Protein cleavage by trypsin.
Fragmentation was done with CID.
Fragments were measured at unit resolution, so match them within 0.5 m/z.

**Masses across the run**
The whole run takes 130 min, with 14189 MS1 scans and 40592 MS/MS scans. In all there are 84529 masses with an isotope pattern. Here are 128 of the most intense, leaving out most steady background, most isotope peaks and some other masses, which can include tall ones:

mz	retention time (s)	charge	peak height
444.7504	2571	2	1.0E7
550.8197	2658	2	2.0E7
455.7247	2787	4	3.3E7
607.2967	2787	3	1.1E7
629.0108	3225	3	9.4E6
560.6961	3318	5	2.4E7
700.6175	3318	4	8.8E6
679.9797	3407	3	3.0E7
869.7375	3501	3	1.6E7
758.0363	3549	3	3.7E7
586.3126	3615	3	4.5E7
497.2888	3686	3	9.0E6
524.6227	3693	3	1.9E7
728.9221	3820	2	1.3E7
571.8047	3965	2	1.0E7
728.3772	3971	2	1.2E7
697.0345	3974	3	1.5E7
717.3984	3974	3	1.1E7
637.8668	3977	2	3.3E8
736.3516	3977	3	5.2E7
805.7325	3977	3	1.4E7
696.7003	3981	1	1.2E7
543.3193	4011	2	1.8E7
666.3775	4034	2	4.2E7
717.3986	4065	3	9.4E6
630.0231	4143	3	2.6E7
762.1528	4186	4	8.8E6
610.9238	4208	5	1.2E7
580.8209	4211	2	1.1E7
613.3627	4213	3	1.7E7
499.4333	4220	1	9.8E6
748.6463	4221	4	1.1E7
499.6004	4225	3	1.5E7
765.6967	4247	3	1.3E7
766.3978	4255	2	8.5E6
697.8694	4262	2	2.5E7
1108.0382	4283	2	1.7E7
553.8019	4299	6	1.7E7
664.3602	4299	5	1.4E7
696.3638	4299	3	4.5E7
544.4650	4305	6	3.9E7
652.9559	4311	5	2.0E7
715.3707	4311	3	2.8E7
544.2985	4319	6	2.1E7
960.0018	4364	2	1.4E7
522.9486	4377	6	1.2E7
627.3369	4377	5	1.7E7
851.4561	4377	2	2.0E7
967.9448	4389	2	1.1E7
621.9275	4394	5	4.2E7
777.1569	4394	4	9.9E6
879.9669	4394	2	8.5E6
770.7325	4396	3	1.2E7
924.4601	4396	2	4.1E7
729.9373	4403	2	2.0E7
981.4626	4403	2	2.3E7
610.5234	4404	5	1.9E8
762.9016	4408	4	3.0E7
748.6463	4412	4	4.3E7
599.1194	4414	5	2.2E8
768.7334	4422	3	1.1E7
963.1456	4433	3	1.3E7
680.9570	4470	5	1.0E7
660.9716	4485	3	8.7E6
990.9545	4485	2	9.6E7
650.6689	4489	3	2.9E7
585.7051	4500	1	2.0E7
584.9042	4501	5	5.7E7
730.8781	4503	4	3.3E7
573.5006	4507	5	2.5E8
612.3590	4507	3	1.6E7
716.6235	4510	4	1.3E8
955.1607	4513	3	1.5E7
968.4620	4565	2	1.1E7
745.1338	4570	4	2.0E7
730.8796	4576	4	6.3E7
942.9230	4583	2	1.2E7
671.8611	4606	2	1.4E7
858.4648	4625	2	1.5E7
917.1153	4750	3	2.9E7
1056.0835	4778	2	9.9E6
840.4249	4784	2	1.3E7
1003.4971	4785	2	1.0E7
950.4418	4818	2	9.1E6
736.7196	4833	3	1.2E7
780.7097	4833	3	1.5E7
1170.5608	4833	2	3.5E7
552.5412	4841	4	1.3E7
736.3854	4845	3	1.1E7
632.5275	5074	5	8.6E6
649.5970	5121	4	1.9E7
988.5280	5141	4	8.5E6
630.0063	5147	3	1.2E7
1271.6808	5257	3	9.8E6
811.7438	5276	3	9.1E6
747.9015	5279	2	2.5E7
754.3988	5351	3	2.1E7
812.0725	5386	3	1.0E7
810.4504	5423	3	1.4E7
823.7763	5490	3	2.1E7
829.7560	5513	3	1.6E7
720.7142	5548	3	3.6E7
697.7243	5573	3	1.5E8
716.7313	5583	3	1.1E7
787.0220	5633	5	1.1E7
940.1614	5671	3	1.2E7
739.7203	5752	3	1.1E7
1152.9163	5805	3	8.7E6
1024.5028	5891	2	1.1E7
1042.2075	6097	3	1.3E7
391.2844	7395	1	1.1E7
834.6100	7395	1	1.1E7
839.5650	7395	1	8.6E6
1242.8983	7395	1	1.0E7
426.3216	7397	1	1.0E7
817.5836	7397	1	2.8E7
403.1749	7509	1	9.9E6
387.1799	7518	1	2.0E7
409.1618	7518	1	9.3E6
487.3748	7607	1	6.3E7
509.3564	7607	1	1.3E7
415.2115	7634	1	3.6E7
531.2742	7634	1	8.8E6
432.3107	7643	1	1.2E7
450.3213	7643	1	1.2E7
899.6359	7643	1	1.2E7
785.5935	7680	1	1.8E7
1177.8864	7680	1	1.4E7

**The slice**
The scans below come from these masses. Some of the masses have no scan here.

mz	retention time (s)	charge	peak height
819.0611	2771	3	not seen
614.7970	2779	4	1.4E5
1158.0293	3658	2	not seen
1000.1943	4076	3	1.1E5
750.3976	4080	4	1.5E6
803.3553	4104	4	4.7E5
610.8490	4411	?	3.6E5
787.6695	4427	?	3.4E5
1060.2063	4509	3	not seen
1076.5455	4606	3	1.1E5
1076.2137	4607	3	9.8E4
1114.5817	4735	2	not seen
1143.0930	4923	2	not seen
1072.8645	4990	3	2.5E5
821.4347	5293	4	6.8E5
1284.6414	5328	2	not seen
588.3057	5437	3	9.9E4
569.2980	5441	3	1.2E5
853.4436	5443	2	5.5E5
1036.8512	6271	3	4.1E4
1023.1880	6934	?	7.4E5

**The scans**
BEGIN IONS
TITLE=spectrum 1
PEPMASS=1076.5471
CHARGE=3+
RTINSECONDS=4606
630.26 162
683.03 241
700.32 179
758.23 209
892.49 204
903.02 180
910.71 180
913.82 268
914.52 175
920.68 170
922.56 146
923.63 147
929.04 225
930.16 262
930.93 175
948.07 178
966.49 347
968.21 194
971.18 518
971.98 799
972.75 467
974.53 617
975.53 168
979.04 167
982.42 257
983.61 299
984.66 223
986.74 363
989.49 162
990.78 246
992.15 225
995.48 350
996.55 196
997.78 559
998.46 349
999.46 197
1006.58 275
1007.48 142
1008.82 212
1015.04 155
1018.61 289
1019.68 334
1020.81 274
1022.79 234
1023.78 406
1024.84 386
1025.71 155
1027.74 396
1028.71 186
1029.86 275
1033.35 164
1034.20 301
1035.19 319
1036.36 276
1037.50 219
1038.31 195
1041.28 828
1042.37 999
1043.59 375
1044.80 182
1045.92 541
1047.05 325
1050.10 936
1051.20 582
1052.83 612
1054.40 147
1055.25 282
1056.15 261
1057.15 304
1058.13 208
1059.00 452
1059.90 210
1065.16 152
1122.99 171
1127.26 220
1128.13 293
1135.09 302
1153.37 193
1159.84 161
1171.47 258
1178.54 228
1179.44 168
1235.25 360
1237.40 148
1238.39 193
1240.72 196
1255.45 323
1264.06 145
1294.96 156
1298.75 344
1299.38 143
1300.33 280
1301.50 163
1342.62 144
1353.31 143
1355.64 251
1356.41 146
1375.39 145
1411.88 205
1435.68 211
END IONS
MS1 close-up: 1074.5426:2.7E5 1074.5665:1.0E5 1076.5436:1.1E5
What each peak is: -
Peptide candidates: no reliable match

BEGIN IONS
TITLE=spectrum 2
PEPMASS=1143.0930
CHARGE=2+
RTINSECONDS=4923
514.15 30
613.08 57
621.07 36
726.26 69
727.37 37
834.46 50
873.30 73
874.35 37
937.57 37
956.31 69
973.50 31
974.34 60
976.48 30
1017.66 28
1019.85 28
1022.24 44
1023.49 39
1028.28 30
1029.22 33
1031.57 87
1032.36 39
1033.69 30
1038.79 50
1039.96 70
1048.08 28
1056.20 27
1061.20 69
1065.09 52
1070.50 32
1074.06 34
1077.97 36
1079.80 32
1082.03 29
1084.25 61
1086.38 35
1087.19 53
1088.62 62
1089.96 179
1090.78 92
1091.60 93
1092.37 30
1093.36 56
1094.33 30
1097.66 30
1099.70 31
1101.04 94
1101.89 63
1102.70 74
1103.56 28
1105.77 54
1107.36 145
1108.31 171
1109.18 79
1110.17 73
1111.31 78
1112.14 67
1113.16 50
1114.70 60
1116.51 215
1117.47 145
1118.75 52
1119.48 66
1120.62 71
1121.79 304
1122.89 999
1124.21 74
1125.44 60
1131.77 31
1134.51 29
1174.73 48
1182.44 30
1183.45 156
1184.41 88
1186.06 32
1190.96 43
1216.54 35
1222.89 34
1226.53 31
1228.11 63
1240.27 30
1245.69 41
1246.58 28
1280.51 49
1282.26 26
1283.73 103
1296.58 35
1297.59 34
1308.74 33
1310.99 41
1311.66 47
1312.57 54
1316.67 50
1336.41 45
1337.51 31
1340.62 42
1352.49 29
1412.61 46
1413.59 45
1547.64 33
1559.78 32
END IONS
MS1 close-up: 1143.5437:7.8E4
What each peak is:
1086.38	y9
1183.45	y10
514.15	b4
974.34	b8
956.31	b8-H2O
1182.44	b10-NH3
1296.58	b11-NH3
1184.41	y10 iso1
1297.59	b11-NH3 iso1
Peptide candidates: {"(cam)-DIVEVLFTQPNVELNQQNK": "35%"}

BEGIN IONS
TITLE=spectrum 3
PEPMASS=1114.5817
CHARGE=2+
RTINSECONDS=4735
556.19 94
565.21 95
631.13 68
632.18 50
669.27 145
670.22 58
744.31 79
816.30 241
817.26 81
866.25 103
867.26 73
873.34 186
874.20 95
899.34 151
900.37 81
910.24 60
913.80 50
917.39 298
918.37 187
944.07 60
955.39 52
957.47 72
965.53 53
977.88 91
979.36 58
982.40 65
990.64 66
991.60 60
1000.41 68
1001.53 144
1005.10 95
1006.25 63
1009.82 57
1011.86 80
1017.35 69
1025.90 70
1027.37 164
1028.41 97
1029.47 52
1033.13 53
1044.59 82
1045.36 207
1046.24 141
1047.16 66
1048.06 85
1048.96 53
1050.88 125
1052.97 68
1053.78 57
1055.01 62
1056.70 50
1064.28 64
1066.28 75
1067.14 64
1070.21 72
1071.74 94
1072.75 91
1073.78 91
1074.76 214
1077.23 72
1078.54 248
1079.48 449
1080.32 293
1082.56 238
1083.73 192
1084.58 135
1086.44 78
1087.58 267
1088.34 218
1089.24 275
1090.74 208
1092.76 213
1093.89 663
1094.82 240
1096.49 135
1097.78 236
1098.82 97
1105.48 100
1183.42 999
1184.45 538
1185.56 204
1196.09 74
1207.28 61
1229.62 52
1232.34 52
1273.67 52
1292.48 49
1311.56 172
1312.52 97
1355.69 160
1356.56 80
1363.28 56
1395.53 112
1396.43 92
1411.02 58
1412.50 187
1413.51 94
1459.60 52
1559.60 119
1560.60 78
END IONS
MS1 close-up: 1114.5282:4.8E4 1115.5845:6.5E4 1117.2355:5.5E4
What each peak is:
631.13	y5
744.31	y6
873.34	y7
1086.44	y9
1183.42	y10
1311.56	y11
1412.50	y12
1559.60	y13
1000.41	y17(2+)
556.19	b5
669.27	b6
816.30	b7
917.39	b8
1045.36	b9
1355.69	b12
955.39	y8-NH3
1395.53	y12-NH3
899.34	b8-H2O
1027.37	b9-H2O
1105.48	precursor-H2O(2+)
670.22	b6 iso1
817.26	b7 iso1
874.20	y7 iso1
900.37	b8-H2O iso1
918.37	b8 iso1
1046.24	b9 iso1
1184.45	y10 iso1
1312.52	y11 iso1
1356.56	b12 iso1
1396.43	y12-NH3 iso1
1413.51	y12 iso1
1560.60	y13 iso1
Peptide candidates: {"DIVEVLFTQPNVELNQQNK": "99%"}

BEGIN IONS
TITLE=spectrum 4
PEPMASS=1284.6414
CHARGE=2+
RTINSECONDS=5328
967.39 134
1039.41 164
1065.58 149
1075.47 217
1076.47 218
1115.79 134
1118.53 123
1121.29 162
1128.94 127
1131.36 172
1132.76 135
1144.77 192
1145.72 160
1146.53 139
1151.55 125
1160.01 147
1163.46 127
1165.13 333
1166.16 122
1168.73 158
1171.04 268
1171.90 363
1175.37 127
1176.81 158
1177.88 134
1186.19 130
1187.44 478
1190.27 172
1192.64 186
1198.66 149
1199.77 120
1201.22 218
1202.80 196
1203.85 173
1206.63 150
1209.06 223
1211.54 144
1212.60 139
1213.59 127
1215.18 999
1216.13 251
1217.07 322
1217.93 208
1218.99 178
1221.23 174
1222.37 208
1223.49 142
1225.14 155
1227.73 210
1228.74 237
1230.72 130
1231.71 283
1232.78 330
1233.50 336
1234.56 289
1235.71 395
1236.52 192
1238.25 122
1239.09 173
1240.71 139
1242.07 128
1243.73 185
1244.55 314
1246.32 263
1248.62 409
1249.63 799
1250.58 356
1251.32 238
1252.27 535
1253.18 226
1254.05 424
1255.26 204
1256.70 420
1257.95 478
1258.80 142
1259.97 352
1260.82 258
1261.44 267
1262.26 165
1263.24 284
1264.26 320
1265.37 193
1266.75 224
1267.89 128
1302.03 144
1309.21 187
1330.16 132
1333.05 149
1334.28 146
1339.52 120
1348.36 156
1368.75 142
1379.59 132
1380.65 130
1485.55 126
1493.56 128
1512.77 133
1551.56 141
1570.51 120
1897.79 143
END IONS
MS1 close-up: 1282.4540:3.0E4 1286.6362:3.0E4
What each peak is:
1075.47	y9
1233.50	y11
1235.71	b11
1234.56	y11 iso1
1236.52	b11 iso1
Peptide candidates: {"LFVQLAGDDM(ox)EVSATELMNILNK via the M+1 peak": "25%"}

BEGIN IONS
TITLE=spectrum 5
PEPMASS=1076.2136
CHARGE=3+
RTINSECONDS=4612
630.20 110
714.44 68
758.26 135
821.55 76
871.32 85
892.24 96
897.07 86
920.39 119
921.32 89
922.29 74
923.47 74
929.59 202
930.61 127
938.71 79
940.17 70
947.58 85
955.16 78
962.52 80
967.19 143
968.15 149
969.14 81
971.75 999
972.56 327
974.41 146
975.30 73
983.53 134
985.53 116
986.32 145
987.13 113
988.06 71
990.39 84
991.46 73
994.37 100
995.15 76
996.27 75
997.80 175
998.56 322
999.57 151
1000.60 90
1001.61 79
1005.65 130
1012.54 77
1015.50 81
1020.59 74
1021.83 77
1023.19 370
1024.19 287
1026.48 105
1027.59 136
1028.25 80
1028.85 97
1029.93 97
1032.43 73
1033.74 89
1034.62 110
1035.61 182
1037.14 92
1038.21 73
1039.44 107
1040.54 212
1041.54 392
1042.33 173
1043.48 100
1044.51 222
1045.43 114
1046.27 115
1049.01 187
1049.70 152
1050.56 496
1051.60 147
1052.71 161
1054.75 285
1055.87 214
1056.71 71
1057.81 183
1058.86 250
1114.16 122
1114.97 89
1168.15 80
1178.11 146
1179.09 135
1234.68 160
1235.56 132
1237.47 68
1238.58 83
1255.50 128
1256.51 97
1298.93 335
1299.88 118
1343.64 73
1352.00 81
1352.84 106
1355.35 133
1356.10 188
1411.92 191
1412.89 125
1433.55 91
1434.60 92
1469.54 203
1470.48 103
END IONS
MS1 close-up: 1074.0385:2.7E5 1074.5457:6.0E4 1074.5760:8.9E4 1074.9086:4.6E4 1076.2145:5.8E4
What each peak is:
630.20	y5
758.26	y6
871.32	y7
1255.50	y10
1050.56	b20(2+)
1298.93	b24(2+)
1041.54	b20-H2O(2+)
1256.51	y10 iso1
Peptide candidates: {"QQPADAAARPGVHETLSEIQQQLQLLDNR": "90%"}

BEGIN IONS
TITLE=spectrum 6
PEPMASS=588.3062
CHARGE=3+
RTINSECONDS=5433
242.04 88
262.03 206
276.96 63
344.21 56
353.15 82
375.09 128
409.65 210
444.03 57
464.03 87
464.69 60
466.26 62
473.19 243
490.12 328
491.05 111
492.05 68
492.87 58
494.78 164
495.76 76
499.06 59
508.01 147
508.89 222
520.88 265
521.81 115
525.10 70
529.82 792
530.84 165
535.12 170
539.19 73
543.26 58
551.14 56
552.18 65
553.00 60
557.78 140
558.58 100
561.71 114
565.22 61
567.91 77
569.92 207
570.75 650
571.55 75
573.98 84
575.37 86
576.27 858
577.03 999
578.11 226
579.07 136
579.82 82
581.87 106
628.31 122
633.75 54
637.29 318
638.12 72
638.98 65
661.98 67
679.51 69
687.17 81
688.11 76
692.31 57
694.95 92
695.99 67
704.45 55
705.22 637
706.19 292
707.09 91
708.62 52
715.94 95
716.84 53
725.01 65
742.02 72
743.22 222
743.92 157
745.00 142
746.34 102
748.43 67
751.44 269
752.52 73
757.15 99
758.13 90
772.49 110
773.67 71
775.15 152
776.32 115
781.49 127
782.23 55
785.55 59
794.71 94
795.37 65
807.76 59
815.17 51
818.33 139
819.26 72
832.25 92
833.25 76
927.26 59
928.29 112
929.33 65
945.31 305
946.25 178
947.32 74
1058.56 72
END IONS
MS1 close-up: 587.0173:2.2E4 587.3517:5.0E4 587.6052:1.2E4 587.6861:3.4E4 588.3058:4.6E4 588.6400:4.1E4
What each peak is:
262.03	y2
375.09	y3
490.12	y4
577.03	y5
705.22	y6
353.15	y6(2+)
818.33	y7
409.65	y7(2+)
466.26	y8(2+)
494.78	y9(2+)
551.14	y10(2+)
781.49	y14(2+)
775.15	b7
832.25	b8
945.31	b9
1058.56	b10
529.82	b10(2+)
637.29	b12(2+)
694.95	b13(2+)
751.44	b14(2+)
794.71	b15(2+)
687.17	y6-H2O
628.31	b12-H2O(2+)
473.19	b9(2+) or y4-NH3
491.05	y4 iso1
578.11	y5 iso1
706.19	y6 iso1
819.26	y7 iso1
946.25	b9 iso1
Peptide candidates: {"(cam)-GSLDTMLGLLQSDLSR": "55%"}

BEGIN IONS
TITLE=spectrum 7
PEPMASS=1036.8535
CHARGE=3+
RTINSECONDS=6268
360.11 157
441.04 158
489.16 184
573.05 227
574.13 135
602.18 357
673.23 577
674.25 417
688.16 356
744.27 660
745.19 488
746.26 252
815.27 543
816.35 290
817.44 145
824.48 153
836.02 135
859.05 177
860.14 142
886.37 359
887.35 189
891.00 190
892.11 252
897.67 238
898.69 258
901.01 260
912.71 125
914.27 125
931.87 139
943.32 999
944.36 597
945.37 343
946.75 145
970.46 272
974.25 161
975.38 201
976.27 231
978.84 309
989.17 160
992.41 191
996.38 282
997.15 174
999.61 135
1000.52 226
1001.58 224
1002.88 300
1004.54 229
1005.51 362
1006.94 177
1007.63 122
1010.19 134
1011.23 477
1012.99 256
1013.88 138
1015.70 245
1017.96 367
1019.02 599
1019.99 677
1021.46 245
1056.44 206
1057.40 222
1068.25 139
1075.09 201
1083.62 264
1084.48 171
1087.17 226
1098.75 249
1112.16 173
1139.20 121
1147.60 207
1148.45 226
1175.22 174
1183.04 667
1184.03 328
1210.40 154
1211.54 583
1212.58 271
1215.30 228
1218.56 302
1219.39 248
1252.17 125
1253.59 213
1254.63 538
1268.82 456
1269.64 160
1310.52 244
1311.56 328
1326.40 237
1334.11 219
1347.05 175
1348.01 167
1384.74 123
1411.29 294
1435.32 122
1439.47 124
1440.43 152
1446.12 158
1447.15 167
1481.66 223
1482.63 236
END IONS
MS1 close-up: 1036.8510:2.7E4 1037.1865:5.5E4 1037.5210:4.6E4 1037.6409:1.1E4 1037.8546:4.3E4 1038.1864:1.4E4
What each peak is:
360.11	y4
489.16	y5
602.18	y6
673.23	y7
744.27	y8
815.27	y9
886.37	y10
943.32	y11
1056.44	y12
892.11	y18(2+)
992.41	y20(2+)
1211.54	y24(2+)
1268.82	y25(2+)
1411.29	y27(2+)
573.05	b5
688.16	b6
914.27	b8
1326.40	b12
1439.47	b13
970.46	b17(2+)
1083.62	b19(2+)
1112.16	b20(2+)
1147.60	b21(2+)
1183.04	b22(2+)
1218.56	b23(2+)
1310.52	b25(2+)
1446.12	b28(2+)
1481.66	b29(2+)
1011.23	b9-H2O
1017.96	b18-H2O(2+)
816.35	y9 iso1
887.35	y10 iso1
944.36	y11 iso1
Peptide candidates: {"GTEWVDPEDPTVIAE(cam)NELLGAAAAIEAAAK": "35%", "GTEWVDPEDPTVIAENE(cam)LLGAAAAIEAAAK": "35%"}
The peaks do not settle the modification site.

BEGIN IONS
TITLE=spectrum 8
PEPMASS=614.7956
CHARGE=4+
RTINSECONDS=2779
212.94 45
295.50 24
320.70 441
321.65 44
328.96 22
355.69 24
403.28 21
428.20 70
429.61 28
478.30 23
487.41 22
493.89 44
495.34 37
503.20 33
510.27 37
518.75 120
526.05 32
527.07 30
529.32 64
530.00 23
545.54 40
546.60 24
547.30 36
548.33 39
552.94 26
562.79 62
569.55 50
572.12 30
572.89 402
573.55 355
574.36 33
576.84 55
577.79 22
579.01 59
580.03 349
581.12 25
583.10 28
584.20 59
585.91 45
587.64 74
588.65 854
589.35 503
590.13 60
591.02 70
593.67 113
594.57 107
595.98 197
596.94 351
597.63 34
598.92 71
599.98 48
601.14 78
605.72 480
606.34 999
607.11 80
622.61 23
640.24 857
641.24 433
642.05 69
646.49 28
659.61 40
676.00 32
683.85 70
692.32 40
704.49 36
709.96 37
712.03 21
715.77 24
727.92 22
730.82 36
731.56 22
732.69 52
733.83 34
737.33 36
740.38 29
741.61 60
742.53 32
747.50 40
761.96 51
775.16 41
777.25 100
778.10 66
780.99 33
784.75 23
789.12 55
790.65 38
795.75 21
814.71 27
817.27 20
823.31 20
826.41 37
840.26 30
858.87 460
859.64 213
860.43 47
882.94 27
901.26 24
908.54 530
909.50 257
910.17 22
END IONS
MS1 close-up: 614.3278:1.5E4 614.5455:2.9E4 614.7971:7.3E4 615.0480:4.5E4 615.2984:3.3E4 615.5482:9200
What each peak is:
640.24	y6
320.70	y6(2+)
777.25	b14(2+)
518.75	b14(3+)
858.87	b15(2+)
908.54	b16(2+)
606.34	b16(3+)
641.24	y6 iso1
Peptide candidates: {"THIQDNHDGTYTVAYVPDVPGR via the M+1 peak": "90%"}

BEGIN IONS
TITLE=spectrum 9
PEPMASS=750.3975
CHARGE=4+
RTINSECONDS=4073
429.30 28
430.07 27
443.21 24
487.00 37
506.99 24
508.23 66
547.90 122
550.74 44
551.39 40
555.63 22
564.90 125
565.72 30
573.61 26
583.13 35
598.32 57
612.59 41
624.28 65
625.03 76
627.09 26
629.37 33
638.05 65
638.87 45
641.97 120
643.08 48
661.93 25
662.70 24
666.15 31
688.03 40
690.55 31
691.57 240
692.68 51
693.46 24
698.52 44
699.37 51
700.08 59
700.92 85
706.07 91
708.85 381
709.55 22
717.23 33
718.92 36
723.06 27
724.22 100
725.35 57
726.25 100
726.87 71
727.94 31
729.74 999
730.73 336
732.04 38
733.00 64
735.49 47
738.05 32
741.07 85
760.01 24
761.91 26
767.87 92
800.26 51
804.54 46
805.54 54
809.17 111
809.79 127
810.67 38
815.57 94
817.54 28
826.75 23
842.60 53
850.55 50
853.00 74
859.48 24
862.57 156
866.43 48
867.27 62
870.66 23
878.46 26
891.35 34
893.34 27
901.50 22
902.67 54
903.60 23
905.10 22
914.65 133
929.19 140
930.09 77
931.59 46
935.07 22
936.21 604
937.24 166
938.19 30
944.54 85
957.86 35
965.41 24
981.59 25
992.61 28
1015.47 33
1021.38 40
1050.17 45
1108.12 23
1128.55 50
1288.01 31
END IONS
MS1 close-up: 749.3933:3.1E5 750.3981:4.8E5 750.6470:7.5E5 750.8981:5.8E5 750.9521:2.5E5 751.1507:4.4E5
What each peak is:
729.74	y6
866.43	y7
547.90	y11(2+)
641.97	y13(2+)
691.57	y14(2+)
741.07	y15(2+)
862.57	y17(2+)
936.21	y18(2+)
699.37	b6
901.50	b8
1015.47	b10
1128.55	b11
564.90	b11(2+)
809.79	b15(2+)
730.73	y6 iso1
Peptide candidates: {"SRTQLISDGGIFDQVVSTGGGGHVQLLTR": "99%"}

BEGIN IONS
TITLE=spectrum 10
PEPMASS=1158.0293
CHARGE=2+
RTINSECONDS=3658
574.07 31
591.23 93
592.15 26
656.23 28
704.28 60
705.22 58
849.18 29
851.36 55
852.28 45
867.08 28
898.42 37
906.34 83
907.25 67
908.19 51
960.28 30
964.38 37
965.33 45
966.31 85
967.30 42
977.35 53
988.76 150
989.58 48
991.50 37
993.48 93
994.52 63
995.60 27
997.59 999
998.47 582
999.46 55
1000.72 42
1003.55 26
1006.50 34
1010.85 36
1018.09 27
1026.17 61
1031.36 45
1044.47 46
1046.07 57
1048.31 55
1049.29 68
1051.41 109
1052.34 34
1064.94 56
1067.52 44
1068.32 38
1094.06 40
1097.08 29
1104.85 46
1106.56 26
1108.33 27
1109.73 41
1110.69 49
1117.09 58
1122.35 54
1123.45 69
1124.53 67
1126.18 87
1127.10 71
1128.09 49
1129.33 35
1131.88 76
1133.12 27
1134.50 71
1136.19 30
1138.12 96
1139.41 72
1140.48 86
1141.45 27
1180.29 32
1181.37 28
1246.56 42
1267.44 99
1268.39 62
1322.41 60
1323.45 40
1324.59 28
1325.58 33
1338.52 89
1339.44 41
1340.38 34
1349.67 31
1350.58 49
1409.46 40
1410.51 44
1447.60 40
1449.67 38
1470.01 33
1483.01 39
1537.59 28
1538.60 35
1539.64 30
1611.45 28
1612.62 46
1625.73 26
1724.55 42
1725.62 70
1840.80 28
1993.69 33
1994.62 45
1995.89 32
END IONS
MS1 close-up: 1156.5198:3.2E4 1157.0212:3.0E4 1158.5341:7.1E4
What each peak is:
591.23	y5
704.28	y6
851.36	y7
964.38	y8
1051.41	y9
1267.44	y11
1338.52	y12
1537.59	y15
997.59	y20(2+)
906.34	b9
977.35	b10
1048.31	b11
960.28	b10-NH3
1031.36	b11-NH3
1447.60	b15-NH3
592.15	y5 iso1
1052.34	y9 iso1
1268.39	y11 iso1
1339.44	y12 iso1
Peptide candidates: {"(cam)-YTPSGQSGAAASESLFISNHAY": "75%"}

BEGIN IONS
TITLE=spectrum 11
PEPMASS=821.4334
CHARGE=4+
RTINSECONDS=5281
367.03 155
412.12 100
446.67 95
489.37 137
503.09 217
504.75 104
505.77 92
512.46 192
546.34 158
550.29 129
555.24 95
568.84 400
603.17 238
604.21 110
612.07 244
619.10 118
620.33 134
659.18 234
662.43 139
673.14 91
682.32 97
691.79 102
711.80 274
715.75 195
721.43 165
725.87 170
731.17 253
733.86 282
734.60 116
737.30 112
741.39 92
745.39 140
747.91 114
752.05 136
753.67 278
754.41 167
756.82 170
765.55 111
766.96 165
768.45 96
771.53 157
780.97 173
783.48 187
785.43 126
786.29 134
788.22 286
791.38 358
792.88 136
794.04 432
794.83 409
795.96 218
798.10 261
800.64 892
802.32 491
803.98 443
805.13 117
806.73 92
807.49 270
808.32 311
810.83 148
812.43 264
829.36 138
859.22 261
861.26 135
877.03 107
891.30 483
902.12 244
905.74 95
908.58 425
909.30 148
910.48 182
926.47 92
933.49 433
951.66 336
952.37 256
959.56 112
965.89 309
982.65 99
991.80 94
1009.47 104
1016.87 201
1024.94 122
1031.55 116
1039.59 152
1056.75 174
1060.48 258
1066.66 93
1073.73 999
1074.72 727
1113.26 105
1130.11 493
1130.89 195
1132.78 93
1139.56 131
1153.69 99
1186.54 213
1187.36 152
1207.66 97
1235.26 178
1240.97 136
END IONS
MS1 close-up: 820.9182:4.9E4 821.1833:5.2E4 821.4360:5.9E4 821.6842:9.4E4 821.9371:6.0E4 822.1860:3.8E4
What each peak is:
908.58	y16(2+)
1073.73	y19(2+)
1130.11	y20(2+)
791.38	y21(3+)
910.48	b8
512.46	b9(2+)
568.84	b10(2+)
933.49	b17(2+)
1186.54	y21(2+) or y10-NH3
Peptide candidates: {"IRVENPNSLLDQSTALLTLWVDREGENAK via the M+1 peak": "85%"}

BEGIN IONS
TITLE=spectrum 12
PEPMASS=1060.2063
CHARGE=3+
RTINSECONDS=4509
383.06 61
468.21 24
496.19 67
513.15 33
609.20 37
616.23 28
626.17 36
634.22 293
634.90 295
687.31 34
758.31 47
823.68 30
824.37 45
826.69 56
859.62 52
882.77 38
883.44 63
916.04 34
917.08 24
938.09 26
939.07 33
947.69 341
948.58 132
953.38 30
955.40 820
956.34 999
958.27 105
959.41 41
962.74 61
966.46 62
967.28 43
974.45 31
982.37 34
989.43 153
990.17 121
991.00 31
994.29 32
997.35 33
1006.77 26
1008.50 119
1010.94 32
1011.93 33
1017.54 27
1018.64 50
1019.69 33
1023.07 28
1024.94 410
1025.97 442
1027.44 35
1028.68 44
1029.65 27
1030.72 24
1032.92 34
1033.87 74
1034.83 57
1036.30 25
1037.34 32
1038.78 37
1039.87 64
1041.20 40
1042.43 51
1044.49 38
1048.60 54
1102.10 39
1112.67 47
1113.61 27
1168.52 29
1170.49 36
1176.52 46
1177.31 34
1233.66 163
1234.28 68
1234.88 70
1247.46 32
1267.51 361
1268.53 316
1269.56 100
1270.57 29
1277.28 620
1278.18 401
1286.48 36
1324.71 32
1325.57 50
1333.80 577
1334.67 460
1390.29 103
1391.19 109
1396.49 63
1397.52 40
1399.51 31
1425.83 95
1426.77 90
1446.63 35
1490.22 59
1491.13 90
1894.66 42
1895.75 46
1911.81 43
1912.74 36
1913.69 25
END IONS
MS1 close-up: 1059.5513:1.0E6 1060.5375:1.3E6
What each peak is:
616.23	y6
687.31	y7
758.31	y8
958.27	y10
1170.49	y12
1267.51	y13
634.22	y13(2+)
1396.49	y14
859.62	y17(2+)
916.04	y18(2+)
966.46	y19(2+)
1112.67	y21(2+)
1176.52	y22(2+)
1233.66	y23(2+)
1277.28	y24(2+)
1333.80	y25(2+)
1390.29	y26(2+)
1425.83	y27(2+)
1490.22	y28(2+)
513.15	b5
626.17	b6
955.40	b9
1247.46	b11
1911.81	b17
956.34	b17(2+)
383.06	b4-NH3
496.19	b5-NH3
609.20	b6-NH3
947.69	b17-H2O(2+)
959.41	y10 iso1
1268.53	y13 iso1
1397.52	y14 iso1
1912.74	b17 iso1
Peptide candidates: {"QAEAILSNQEYTLAHLEPPDSLAAAEAGIR": "99%"}

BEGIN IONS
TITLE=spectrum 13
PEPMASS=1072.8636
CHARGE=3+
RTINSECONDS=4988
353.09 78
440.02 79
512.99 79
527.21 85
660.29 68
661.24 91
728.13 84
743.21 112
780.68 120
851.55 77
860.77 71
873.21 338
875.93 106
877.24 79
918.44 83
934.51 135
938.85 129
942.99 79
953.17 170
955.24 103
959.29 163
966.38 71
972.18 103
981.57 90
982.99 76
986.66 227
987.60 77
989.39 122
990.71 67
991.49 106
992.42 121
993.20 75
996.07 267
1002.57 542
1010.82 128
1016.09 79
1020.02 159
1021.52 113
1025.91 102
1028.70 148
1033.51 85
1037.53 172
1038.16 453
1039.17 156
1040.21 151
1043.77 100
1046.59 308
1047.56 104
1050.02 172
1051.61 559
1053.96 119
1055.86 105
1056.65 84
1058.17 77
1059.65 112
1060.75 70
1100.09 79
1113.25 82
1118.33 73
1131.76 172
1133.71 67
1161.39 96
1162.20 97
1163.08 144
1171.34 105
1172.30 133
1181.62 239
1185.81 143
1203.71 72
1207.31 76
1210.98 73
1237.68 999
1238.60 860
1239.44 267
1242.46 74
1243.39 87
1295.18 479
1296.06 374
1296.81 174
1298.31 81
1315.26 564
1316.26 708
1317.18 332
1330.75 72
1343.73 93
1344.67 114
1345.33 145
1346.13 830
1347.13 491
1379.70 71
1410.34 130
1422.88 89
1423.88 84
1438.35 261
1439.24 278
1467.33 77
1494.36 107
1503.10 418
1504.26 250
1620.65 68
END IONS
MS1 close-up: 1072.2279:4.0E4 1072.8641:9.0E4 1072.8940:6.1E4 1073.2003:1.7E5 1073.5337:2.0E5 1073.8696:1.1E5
What each peak is:
660.29	y5
991.49	y8
1161.39	y10
780.68	y13(2+)
873.21	y15(2+)
1050.02	y18(2+)
1131.76	y19(2+)
1237.68	y21(2+)
1295.18	y22(2+)
1346.13	y23(2+)
1438.35	y25(2+)
959.29	y25(3+)
1503.10	y26(2+)
1002.57	y26(3+)
527.21	b5
743.21	b7
1118.33	b10
1028.70	b18(2+)
1171.34	b21(2+)
1162.20	b21-H2O(2+)
955.24	b17-H2O(2+) or b9
Peptide candidates: {"VIEGQTDPDYQLLGQRLEGLDTDWDALR": "99%"}

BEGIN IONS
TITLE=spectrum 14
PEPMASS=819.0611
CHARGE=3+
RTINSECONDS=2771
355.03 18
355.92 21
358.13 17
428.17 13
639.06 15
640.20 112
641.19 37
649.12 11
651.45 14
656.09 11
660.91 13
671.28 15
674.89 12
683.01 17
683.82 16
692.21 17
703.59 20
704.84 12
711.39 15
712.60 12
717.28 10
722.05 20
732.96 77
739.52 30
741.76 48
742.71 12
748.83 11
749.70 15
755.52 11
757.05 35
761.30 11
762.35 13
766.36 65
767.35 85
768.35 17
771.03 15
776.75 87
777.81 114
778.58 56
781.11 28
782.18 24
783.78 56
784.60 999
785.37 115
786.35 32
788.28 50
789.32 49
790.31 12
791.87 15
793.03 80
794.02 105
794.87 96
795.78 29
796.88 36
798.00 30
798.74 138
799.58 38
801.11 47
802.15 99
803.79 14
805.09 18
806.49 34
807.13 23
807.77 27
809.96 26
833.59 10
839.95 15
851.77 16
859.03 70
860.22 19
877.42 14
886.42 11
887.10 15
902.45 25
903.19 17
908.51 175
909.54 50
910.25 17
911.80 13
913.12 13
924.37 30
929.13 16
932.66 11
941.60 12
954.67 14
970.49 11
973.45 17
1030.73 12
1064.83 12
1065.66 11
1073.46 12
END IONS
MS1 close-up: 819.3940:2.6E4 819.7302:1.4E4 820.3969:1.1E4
What each peak is:
640.20	y6
902.45	y8
741.76	b13(2+)
777.81	b14(2+)
859.03	b15(2+)
908.51	b16(2+)
641.19	y6 iso1
Peptide candidates: {"THIQDNHDGTYTVAYVPDVPGR": "90%"}

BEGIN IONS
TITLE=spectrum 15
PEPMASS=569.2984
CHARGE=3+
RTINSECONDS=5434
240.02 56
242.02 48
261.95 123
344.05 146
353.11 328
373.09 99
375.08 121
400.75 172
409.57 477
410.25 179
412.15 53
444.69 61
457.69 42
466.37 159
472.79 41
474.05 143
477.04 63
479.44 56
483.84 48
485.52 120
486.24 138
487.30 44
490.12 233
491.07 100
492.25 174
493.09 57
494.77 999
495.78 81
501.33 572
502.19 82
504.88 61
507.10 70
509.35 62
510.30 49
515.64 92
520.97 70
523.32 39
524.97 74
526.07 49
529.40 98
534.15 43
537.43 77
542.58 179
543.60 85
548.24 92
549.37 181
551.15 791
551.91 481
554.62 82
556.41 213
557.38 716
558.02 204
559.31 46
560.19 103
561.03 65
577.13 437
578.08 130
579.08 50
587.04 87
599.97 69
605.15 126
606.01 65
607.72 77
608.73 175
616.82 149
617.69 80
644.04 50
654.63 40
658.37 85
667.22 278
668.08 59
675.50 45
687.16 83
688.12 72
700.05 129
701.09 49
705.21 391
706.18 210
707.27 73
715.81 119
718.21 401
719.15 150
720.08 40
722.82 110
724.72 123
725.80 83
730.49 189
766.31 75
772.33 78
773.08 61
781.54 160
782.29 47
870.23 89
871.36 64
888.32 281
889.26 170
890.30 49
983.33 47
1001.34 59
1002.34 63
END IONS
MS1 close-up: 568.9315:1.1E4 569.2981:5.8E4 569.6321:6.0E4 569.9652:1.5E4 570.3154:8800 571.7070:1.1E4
What each peak is:
261.95	y2
375.08	y3
490.12	y4
577.13	y5
705.21	y6
353.11	y6(2+)
409.57	y7(2+)
466.37	y8(2+)
494.77	y9(2+)
551.15	y10(2+)
616.82	y11(2+)
667.22	y12(2+)
724.72	y13(2+)
781.54	y14(2+)
373.09	b4
474.05	b5
605.15	b6
718.21	b7
888.32	b9
444.69	b9(2+)
1001.34	b10
501.33	b10(2+)
608.73	b12(2+)
722.82	b14(2+)
766.31	b15(2+)
560.19	y5-NH3
240.02	b3-H2O
492.25	b10-H2O(2+)
491.07	y4 iso1
578.08	y5 iso1
606.01	b6 iso1
706.18	y6 iso1
719.15	b7 iso1
889.26	b9 iso1
Peptide candidates: {"GSLDTMLGLLQSDLSR": "99%"}

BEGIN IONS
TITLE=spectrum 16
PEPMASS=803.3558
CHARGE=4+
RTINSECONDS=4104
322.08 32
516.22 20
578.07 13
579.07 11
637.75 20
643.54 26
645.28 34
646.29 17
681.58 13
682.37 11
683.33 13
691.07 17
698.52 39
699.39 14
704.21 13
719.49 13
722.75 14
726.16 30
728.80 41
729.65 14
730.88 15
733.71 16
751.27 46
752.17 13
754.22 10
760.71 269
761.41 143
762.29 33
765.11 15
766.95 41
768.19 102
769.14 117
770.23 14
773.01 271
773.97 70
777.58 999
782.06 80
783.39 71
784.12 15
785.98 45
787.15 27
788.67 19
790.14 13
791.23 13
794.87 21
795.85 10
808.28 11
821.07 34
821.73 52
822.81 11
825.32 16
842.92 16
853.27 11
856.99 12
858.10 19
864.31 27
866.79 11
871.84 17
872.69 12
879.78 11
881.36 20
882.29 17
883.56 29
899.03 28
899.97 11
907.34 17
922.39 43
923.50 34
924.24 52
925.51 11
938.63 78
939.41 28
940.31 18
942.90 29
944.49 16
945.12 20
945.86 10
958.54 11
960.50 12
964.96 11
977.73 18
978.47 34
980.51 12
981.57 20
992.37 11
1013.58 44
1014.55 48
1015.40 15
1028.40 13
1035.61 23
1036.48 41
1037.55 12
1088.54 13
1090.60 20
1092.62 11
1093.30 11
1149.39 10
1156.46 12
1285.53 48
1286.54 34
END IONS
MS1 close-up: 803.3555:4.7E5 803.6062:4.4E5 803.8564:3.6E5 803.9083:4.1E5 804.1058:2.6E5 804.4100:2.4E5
What each peak is: -
Peptide candidates: unidentified

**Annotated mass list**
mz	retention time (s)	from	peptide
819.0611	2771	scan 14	THIQDNHDGTYTVAYVPDVPGR
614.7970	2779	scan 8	THIQDNHDGTYTVAYVPDVPGR via the M+1 peak
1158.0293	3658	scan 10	(cam)-YTPSGQSGAAASESLFISNHAY (uncertain)
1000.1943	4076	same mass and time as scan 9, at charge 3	SRTQLISDGGIFDQVVSTGGGGHVQLLTR
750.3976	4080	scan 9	SRTQLISDGGIFDQVVSTGGGGHVQLLTR
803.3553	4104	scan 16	unknown
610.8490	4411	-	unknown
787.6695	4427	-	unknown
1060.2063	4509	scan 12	QAEAILSNQEYTLAHLEPPDSLAAAEAGIR
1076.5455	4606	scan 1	unknown
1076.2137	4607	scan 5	QQPADAAARPGVHETLSEIQQQLQLLDNR
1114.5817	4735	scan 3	DIVEVLFTQPNVELNQQNK
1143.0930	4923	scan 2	(cam)-DIVEVLFTQPNVELNQQNK (only a guess)
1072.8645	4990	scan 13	VIEGQTDPDYQLLGQRLEGLDTDWDALR
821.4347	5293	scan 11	IRVENPNSLLDQSTALLTLWVDREGENAK via the M+1 peak
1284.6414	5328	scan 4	LFVQLAGDDM(ox)EVSATELMNILNK via the M+1 peak (only a guess)
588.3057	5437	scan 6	(cam)-GSLDTMLGLLQSDLSR (uncertain)
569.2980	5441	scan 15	GSLDTMLGLLQSDLSR
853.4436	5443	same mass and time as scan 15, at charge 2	GSLDTMLGLLQSDLSR
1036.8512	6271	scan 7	GTEWVDPEDPTVIAE(cam)NELLGAAAAIEAAAK (only a guess)
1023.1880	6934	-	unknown